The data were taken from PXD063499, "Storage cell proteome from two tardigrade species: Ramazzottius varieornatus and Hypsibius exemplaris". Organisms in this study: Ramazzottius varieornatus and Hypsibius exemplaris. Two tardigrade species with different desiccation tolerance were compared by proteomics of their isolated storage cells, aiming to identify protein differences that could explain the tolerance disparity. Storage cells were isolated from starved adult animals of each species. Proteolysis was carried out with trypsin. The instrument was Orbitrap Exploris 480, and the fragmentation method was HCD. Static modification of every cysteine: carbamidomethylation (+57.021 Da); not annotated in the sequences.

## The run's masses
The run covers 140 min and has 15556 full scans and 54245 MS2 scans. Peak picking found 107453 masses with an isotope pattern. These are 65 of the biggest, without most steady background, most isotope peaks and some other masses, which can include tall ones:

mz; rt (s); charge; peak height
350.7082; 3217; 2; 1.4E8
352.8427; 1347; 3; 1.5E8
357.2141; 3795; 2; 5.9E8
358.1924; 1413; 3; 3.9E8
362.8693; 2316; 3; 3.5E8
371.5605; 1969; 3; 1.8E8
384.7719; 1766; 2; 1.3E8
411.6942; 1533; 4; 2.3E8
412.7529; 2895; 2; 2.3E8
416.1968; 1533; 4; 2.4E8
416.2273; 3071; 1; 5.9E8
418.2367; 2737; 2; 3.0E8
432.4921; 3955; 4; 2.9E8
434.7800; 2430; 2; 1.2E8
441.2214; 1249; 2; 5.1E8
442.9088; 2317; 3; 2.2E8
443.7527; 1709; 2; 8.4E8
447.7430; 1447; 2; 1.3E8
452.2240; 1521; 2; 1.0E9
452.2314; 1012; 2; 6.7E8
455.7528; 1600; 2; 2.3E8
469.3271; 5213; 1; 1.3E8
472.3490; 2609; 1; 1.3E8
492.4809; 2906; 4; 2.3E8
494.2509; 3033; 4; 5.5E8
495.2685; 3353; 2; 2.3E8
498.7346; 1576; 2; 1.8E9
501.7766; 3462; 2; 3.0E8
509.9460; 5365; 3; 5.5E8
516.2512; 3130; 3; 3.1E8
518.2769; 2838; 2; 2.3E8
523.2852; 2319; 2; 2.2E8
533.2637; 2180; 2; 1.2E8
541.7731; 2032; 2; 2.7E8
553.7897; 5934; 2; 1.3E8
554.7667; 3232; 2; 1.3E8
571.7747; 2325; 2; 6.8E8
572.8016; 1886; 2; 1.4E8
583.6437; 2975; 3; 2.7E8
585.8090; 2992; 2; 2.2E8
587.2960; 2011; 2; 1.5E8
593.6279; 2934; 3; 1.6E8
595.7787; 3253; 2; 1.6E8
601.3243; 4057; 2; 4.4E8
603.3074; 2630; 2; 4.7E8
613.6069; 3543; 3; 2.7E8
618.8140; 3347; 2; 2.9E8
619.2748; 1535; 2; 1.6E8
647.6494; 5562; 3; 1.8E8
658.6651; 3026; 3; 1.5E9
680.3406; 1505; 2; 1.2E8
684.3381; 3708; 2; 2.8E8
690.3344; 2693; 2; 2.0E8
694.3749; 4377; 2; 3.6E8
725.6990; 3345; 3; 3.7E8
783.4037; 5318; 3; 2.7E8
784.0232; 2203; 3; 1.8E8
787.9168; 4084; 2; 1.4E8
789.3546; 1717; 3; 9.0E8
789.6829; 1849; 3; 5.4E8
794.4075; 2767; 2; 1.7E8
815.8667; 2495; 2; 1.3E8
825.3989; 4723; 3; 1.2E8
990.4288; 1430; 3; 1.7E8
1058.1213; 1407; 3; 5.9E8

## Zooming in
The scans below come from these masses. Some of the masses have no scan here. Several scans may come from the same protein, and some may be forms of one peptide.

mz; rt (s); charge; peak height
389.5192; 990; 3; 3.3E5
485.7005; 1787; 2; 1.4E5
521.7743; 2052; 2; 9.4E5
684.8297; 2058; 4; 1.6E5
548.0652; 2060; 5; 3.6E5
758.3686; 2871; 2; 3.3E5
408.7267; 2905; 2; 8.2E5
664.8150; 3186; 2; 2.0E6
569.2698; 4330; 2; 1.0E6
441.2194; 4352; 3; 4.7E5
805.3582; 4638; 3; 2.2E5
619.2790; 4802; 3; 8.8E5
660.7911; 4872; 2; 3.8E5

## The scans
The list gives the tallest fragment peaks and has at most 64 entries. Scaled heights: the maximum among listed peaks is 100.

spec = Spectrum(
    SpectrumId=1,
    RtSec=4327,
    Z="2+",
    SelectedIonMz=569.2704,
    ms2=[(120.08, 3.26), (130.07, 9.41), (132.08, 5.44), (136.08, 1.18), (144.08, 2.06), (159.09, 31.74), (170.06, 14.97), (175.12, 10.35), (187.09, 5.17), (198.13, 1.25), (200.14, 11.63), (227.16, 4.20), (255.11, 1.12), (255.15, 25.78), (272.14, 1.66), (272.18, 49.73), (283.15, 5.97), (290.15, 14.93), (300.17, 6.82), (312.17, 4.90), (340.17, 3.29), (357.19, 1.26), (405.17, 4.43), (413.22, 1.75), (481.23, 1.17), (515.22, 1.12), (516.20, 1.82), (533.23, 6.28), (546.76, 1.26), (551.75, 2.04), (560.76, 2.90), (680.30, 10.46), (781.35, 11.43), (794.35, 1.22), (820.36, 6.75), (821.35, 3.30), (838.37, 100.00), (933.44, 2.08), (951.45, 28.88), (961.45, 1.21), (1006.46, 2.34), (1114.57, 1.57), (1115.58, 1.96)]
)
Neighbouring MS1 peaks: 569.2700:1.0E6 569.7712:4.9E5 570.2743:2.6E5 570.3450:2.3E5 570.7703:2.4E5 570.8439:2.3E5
Assigned peaks:
ion	m/z
y1	175.12
y2	290.15
y3	405.17
y4	533.23
y5	680.30
y6	781.35
y7	838.37
y8	951.45
b2	300.17
b3	357.19
y2-H2O	272.14
y4-H2O	515.22
y4-NH3	516.20
y7-H2O	820.36
y8-H2O	933.44
a2	272.18
precursor-NH3++	560.76
Imm-F	120.08
Imm-W	159.09
Best hit: WLGTFQDDR
Certainty: 99%

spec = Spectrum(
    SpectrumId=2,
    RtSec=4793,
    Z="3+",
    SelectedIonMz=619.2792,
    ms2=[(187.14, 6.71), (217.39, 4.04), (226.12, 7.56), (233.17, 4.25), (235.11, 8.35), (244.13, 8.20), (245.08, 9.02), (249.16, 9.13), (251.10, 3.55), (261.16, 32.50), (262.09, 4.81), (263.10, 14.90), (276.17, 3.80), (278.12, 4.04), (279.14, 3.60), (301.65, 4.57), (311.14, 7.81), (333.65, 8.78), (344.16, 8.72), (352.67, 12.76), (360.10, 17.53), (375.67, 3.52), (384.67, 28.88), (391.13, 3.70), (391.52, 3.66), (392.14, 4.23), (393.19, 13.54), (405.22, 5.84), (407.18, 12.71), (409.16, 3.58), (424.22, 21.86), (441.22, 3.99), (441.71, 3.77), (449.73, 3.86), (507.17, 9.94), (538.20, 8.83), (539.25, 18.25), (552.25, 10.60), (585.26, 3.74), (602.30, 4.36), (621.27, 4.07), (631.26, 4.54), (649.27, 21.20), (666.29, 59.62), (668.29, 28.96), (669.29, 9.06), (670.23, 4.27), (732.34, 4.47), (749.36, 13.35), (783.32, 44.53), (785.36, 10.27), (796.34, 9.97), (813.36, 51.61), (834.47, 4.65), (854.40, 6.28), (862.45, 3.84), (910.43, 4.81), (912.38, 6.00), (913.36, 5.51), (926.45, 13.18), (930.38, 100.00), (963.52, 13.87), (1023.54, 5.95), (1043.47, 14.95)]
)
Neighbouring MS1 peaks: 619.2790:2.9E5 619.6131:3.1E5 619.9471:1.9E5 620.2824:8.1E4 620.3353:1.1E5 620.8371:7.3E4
Assigned peaks:
ion	m/z
y2	261.16
y3	424.22
y4	539.25
y5	668.29
y6	783.32
y7	930.38
y8	1043.47
b2	276.17
b3	405.22
b4	552.25
b5	666.29
b5++	333.65
b6	813.36
b6++	407.18
b7	926.45
y2-NH3	244.13
y7-H2O	912.38
y7-NH3	913.36
b5-CH4SO	602.30
b5-NH3	649.27
b6-CH4SO	749.36
b6-NH3	796.34
b7-CH4SO	862.45
int(FD-CO)	235.11
int(DE)	245.08
int(M[Oxidation]N)	262.09
int(FD)	263.10
int(EM[Oxidation]N)	391.13
int(FDE)	392.14
int(M[Oxidation]NF)	409.16
int(FDED)	507.17
int(FEM[Oxidation]N)	538.20
Best hit: KFEM[Oxidation]NFIFDEDYNK
Certainty: 99%

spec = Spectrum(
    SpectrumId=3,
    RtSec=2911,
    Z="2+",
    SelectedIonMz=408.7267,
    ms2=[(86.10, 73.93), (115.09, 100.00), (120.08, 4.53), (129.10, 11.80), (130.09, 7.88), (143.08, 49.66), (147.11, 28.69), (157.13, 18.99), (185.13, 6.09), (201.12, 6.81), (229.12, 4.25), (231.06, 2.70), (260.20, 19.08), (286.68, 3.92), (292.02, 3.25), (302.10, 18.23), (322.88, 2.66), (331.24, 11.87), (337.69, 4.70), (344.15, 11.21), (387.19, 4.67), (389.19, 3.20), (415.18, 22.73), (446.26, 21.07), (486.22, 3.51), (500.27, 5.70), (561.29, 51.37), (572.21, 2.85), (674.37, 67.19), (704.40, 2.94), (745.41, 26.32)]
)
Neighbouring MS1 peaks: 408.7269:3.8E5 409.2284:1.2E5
Assigned peaks:
ion	m/z
y1	147.11
y2	260.20
y3	331.24
y4	446.26
y5	561.29
y6	674.37
y6++	337.69
y7	745.41
b2	143.08
b5	486.22
y1-H2O	129.10
y1-NH3	130.09
a2	115.09
int(AL-CO)	157.13
int(AL)	185.13
int(LD-CO)	201.12
int(LD)	229.12
int(DD)	231.06
int(DDA)	302.10
int(LDD)	344.15
int(ALDD)	415.18
Imm-L/I	86.10
Best hit: AALDDALK
Certainty: 99%

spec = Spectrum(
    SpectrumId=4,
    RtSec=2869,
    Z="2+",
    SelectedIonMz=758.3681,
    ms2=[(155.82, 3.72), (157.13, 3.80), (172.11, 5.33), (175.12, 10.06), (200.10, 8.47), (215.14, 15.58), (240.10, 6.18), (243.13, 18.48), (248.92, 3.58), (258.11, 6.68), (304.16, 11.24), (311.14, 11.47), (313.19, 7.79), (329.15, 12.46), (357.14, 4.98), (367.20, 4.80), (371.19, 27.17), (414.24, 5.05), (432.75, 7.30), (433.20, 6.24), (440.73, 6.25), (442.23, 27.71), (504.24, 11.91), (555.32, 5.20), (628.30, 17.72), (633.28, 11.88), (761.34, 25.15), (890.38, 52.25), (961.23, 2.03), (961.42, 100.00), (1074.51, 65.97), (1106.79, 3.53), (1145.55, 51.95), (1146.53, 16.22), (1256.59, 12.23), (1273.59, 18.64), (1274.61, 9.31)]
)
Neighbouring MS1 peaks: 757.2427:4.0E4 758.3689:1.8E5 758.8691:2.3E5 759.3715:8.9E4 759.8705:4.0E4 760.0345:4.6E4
Assigned peaks:
ion	m/z
y1	175.12
y2	304.16
y3	433.20
y4	504.24
y5	633.28
y6	761.34
y7	890.38
y8	961.42
y9	1074.51
y10	1145.55
y11	1273.59
b2	243.13
b3	371.19
b4	442.23
b5	555.32
y11-NH3	1256.59
y11-H2O++	628.30
a2	215.14
a4	414.24
int(QA-CO)	172.11
int(QA)	200.10
int(EQ-H2O)	240.10
int(EQ)	258.11
int(EQA-H2O)	311.14
int(QAL)	313.19
int(EQA)	329.15
Best hit: IEQALAEQEAEER
Certainty: 99%

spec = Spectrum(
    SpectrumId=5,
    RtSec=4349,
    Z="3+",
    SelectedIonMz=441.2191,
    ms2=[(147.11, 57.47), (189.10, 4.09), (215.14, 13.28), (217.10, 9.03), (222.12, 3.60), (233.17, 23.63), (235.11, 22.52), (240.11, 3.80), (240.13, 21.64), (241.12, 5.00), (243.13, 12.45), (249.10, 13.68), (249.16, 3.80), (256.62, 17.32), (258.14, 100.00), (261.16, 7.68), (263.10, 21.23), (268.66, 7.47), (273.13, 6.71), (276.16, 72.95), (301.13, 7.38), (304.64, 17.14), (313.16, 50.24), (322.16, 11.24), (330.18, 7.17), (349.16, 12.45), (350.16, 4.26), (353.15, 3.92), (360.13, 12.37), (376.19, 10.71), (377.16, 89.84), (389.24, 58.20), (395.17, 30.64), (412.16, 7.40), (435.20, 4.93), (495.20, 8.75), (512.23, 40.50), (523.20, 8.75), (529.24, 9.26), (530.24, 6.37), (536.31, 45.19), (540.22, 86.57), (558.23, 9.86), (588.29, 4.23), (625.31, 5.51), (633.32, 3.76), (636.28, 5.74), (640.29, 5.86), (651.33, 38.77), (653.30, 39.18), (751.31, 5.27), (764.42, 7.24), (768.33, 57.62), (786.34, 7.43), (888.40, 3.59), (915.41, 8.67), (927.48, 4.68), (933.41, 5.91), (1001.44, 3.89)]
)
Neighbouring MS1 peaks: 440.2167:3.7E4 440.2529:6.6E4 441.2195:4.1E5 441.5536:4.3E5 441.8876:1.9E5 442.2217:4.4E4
Assigned peaks:
ion	m/z
y1	147.11
y2	276.16
y3	389.24
y4	536.31
y4++	268.66
y5	651.33
y6	764.42
y7	927.48
b3	395.17
b4	558.23
b6	786.34
b7	933.41
y2-H2O	258.14
y5-H2O	633.32
y9-NH3++	588.29
b3-H2O	377.16
b4-H2O	540.22
b5-H2O	653.30
b6-H2O	768.33
a4	530.24
int(IE-CO)	215.14
int(FI-CO)	233.17
int(DF-CO)	235.11
int(IE)	243.13
int(FI)	261.16
int(DF)	263.10
int(HY-CO)	273.13
int(HY)	301.13
int(LDF)	376.19
int(HYLD)	529.24
Best hit: EQHYLDFIEK
Certainty: 99%

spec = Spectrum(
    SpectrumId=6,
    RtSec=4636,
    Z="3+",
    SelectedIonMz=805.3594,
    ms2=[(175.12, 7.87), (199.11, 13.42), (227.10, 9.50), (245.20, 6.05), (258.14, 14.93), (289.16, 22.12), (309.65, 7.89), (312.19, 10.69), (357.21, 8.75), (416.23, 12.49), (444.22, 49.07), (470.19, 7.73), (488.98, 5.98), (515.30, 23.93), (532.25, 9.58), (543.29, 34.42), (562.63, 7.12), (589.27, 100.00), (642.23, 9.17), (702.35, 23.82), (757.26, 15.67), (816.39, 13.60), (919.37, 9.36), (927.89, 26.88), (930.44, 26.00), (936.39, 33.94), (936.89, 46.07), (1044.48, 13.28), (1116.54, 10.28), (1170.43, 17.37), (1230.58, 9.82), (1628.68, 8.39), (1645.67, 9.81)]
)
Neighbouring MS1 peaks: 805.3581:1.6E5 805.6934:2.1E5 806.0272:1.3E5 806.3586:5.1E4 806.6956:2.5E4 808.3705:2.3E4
Assigned peaks:
ion	m/z
y1	175.12
y2	289.16
y4	532.25
y5	589.27
y6	702.35
y7	816.39
y8	930.44
y9	1044.48
y16	1645.67
y18++	936.39
b3	258.14
b4	444.22
b5	543.29
y18-NH3++	927.89
a4	416.23
a5	515.30
int(PE-CO)	199.11
int(PE)	227.10
int(PEGGE)	470.19
y18++ iso1	936.89
Best hit: SGLWVPEGGEGDDANNNIGNENR
Certainty: 99%

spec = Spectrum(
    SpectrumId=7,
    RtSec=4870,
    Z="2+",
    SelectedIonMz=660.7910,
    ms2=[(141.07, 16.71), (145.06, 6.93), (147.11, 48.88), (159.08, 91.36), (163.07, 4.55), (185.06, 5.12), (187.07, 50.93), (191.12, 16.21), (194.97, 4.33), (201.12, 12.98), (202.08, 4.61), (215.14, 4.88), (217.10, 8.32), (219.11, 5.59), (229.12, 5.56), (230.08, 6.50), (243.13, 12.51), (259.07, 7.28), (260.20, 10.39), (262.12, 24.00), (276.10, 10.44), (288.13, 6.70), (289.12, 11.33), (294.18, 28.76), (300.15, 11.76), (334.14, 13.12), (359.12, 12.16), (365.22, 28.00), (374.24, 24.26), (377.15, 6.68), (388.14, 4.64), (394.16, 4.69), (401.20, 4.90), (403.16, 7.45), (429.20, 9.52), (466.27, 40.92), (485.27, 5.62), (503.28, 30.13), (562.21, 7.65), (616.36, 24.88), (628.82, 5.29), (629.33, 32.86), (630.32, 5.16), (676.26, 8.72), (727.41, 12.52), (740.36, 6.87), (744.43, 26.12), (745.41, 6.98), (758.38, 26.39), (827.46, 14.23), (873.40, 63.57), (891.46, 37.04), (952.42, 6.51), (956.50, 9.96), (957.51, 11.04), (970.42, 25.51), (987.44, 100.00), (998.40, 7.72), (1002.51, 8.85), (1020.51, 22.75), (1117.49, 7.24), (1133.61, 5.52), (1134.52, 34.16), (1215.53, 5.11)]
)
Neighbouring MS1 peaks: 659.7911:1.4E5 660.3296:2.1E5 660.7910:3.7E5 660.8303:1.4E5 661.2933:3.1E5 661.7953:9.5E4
Assigned peaks:
ion	m/z
y1	147.11
y2	294.18
y3	365.22
y4	466.27
y5	629.33
y6	758.38
y7	873.40
y8	987.44
y9	1134.52
b2	187.07
b3	334.14
y6-H2O	740.36
y8-NH3	970.42
y9-NH3	1117.49
a2	159.08
int(AF-CO)	191.12
int(ND-CO)	202.08
int(AF)	219.11
int(ND)	230.08
int(FN)	262.12
int(NDE)	359.12
int(FND)	377.15
int(EYT)	394.16
Best hit: DAFNDEYTAFK
Certainty: 99%
Further peaks fit a co-eluting peptide: ADLEM[Oxidation]QIENLK (2+, m/z 660.33): y2 260.20, b3 300.15, y3 374.24, b4 429.20, y4 503.28, y6 744.43, y7 891.46, y8 1020.51

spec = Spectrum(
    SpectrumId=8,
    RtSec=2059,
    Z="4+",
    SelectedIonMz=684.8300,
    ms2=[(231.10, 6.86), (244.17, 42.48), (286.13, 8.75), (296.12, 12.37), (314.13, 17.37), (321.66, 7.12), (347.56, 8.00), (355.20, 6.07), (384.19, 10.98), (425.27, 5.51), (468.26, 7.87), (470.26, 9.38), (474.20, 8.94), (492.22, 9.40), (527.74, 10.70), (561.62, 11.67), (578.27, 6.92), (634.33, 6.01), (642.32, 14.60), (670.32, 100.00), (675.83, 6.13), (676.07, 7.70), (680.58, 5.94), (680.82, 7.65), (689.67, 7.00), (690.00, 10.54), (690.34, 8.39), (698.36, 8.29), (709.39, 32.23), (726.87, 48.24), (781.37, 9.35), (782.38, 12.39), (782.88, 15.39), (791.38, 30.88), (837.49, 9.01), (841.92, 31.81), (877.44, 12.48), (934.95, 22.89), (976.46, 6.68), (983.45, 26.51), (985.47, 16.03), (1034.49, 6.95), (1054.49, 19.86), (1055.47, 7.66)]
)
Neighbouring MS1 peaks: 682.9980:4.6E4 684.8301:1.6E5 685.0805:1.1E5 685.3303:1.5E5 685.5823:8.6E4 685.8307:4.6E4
Assigned peaks:
ion	m/z
y2	244.17
y4	470.26
y7	709.39
y7++	355.20
y8	837.49
y13++	698.36
y14++	726.87
y15++	791.38
y16++	841.92
y16+++	561.62
y17++	877.44
y18++	934.95
y19++	985.47
y20+++	689.67
b4	474.20
b5++	286.13
b6	670.32
b7++	384.19
b9	983.45
b9++	492.22
b10	1054.49
b10++	527.74
b11++	578.27
y15-NH3++	782.88
y19-H2O++	976.46
a6	642.32
precursor-NH3++++	680.58
int(TE)	231.10
int(PTD-H2O)	296.12
int(PTD)	314.13
int(DRPV)	468.26
precursor-NH3++++ iso1	680.82
Best hit: SDDRPVPTDATEGEEGDKKPAAPEPK
Certainty: 99%

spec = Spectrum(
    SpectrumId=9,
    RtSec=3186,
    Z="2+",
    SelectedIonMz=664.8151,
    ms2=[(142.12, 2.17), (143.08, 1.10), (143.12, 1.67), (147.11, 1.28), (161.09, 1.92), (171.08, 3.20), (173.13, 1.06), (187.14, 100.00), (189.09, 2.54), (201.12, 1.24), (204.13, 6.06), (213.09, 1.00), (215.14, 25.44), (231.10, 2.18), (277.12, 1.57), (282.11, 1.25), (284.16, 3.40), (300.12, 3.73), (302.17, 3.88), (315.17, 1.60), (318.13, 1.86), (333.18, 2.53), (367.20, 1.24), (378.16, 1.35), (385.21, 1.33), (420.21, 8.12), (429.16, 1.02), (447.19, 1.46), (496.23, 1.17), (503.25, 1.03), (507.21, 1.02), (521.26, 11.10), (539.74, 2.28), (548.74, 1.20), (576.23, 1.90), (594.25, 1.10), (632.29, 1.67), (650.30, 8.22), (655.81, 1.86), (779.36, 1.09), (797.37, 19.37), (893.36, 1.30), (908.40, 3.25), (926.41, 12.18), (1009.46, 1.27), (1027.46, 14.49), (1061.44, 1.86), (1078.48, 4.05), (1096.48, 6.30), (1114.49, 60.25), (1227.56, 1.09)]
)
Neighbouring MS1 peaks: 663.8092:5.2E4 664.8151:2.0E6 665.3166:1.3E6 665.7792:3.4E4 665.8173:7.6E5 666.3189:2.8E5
Assigned peaks:
ion	m/z
y1	147.11
y2	204.13
y3	333.18
y4	420.21
y5	521.26
y6	650.30
y7	797.37
y8	926.41
y9	1027.46
y10	1114.49
b2	215.14
b3	302.17
y3-H2O	315.17
y5-H2O	503.25
y6-H2O	632.29
y7-H2O	779.36
y8-H2O	908.40
y10-H2O	1096.48
y10-H2O++	548.74
b3-H2O	284.16
b4-H2O	385.21
a2	187.14
precursor-H2O++	655.81
int(ST-CO)	161.09
int(ST-H2O)	171.08
int(LS-CO)	173.13
int(ST)	189.09
int(LS)	201.12
int(TE-H2O)	213.09
int(TE)	231.10
int(EF)	277.12
int(STE-H2O)	300.12
int(STE)	318.13
int(TEF)	378.16
int(TEFE)	507.21
Best hit: TLSTEFETSEGK
Certainty: 99%

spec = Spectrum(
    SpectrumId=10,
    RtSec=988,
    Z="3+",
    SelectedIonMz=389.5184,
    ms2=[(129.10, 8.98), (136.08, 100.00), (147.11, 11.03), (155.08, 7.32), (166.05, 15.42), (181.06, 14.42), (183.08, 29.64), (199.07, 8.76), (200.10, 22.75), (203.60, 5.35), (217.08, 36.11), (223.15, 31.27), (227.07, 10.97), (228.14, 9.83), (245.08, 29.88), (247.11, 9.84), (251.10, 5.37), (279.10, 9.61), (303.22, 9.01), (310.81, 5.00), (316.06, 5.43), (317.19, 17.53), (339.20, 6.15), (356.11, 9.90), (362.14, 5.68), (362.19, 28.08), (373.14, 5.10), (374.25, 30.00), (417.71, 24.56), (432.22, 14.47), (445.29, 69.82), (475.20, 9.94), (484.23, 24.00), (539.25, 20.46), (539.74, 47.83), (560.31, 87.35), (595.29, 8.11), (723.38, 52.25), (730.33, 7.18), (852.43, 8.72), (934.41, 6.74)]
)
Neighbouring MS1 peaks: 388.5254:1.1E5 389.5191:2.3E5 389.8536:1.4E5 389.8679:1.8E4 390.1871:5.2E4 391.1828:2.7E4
Assigned peaks:
ion	m/z
y1	147.11
y2	303.22
y3	374.25
y4	445.29
y4++	223.15
y5	560.31
y6	723.38
y6++	362.19
y7	852.43
y8++	484.23
b2	200.10
y1-H2O	129.10
y7-H2O++	417.71
y9-H2O++	539.25
y9-NH3++	539.74
b2-NH3	183.08
int(DE-CO)	217.08
int(DE-H2O)	227.07
int(DE)	245.08
int(YD-CO)	251.10
int(YD)	279.10
Imm-Y	136.08
Best hit: AQDEYDAARK
Certainty: 99%

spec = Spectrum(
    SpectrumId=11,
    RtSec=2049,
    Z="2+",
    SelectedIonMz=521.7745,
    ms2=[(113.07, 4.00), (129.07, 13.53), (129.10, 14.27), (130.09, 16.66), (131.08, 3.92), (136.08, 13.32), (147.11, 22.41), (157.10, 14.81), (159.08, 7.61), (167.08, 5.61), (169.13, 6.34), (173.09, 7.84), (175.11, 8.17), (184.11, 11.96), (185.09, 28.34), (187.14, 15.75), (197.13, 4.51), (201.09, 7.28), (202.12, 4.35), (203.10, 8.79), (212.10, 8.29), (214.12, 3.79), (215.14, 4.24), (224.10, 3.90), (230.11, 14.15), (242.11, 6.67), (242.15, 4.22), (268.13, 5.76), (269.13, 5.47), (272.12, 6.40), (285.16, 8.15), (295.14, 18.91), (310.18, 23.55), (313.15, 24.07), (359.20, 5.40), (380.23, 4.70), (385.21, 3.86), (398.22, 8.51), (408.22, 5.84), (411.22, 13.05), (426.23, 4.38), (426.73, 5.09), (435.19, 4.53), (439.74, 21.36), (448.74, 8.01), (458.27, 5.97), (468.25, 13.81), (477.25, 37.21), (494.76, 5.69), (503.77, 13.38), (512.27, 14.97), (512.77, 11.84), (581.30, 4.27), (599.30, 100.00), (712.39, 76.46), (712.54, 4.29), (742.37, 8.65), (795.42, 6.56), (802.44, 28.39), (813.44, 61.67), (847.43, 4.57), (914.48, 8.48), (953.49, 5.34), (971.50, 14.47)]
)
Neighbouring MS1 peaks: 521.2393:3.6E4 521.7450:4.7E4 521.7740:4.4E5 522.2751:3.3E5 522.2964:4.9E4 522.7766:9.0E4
Assigned peaks:
ion	m/z
y1	147.11
y2	310.18
y3	411.22
y4	512.27
y5	599.30
y6	712.39
y7	813.44
y8	914.48
y9	971.50
b2	129.07
b3	230.11
y1-H2O	129.10
y1-NH3	130.09
y7-H2O	795.42
y8-H2O++	448.74
y9-H2O	953.49
y9-H2O++	477.25
b3-H2O	212.10
b4-H2O	313.15
b5-H2O	426.23
a3	202.12
precursor-H2O++	512.77
int(GT-CO)	131.08
int(GT)	159.08
int(TT-CO)	175.11
int(TT-H2O)	185.09
int(TI-CO)	187.14
int(TI-H2O)	197.13
int(TT)	203.10
int(TI)	215.14
Imm-Y	136.08
Best hit: AGTTISTTYK
Certainty: 99%

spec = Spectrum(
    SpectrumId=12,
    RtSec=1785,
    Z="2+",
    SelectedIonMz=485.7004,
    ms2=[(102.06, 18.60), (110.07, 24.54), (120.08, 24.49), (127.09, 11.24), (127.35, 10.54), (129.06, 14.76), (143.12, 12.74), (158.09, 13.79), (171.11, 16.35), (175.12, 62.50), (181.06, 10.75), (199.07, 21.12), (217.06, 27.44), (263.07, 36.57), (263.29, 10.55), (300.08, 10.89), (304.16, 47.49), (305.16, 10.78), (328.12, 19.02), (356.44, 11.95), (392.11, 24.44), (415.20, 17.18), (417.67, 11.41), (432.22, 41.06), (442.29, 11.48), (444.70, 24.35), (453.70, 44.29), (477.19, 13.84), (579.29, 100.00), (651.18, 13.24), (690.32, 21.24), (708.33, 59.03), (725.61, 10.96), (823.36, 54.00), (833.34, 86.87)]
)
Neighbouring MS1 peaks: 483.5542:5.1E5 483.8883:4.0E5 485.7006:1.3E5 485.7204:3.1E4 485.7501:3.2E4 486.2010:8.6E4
Assigned peaks:
ion	m/z
y1	175.12
y2	304.16
y3	432.22
y4	579.29
y5	708.33
y6	823.36
b2	263.07
b3	392.11
y1-NH3	158.09
y3-NH3	415.20
y5-H2O	690.32
b2-CH4SO	199.07
b3-CH4SO	328.12
precursor-CH4SO++	453.70
precursor-NH3++	477.19
Imm-E	102.06
Imm-F	120.08
Best hit: M[Oxidation]DEFQER
Certainty: 99%

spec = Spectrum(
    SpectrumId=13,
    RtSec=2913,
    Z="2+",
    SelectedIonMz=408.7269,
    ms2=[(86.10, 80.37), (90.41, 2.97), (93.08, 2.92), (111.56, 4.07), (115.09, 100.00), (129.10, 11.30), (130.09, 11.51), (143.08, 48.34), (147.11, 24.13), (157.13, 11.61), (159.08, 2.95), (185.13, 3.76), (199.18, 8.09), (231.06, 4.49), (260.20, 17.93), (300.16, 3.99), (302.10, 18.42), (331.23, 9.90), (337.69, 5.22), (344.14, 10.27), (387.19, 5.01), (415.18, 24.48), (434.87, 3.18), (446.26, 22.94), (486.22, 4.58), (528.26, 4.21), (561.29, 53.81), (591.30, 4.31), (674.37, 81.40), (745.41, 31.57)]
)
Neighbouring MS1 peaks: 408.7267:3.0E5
The same precursor as scan 3 and at about the same time. Shared peaks include scan 3's y1, y2, y3, y4, y5, y6, y6++ and y7.
Assigned peaks:
ion	m/z
y1	147.11
y2	260.20
y3	331.23
y4	446.26
y5	561.29
y6	674.37
y6++	337.69
y7	745.41
b2	143.08
b5	486.22
y1-H2O	129.10
y1-NH3	130.09
a2	115.09
int(AL-CO)	157.13
int(AL)	185.13
int(DD)	231.06
int(ALD)	300.16
int(DDA)	302.10
int(LDD)	344.14
int(ALDD)	415.18
Imm-L/I	86.10
Best hit: AALDDALK
Certainty: 99%

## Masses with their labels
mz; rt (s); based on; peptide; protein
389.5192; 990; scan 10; AQDEYDAARK; Hsp90 chaperone protein kinase-targeting subunit (A0A1D1VB96)
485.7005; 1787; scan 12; M[Oxidation]DEFQER; Hsp90 chaperone protein kinase-targeting subunit (A0A1D1VB96)
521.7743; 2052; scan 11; AGTTISTTYK; Uncharacterized protein (A0A1D1W679)
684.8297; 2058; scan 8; SDDRPVPTDATEGEEGDKKPAAPEPK; Uncharacterized protein (A0A1D1W679)
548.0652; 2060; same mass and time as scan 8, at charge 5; SDDRPVPTDATEGEEGDKKPAAPEPK; Uncharacterized protein (A0A1D1W679)
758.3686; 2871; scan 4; IEQALAEQEAEER; Hsp90 chaperone protein kinase-targeting subunit (A0A1D1VB96)
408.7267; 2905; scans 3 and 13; AALDDALK; Hsp90 chaperone protein kinase-targeting subunit (A0A1D1VB96)
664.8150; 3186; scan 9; TLSTEFETSEGK; Uncharacterized protein (A0A1D1W679)
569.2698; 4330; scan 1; WLGTFQDDR; Uncharacterized protein (A0A1D1W679)
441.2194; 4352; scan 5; EQHYLDFIEK; Hsp90 chaperone protein kinase-targeting subunit (A0A1D1VB96)
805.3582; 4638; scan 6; SGLWVPEGGEGDDANNNIGNENR; Hsp90 chaperone protein kinase-targeting subunit (A0A1D1VB96)
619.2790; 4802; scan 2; KFEM[Oxidation]NFIFDEDYNK; Uncharacterized protein (A0A1D1W679)
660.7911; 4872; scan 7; DAFNDEYTAFK; Hsp90 chaperone protein kinase-targeting subunit (A0A1D1VB96)

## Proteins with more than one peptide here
- Scans 1, 2, 8, 9 and 11: 5 peptides of Uncharacterized protein (RvY_16498-1, A0A1D1W679). These scans cover residues 4-38, 87-96 and 103-128 of its 148 residues.
- Scans 3, 4, 5, 6, 7, 10, 12 and 13: 7 peptides of Hsp90 chaperone protein kinase-targeting subunit (RvY_09369-1, A0A1D1VB96). These scans cover residues 41-47, 51-60, 79-86, 139-148, 244-254, 265-277 and 333-355 of its 355 residues.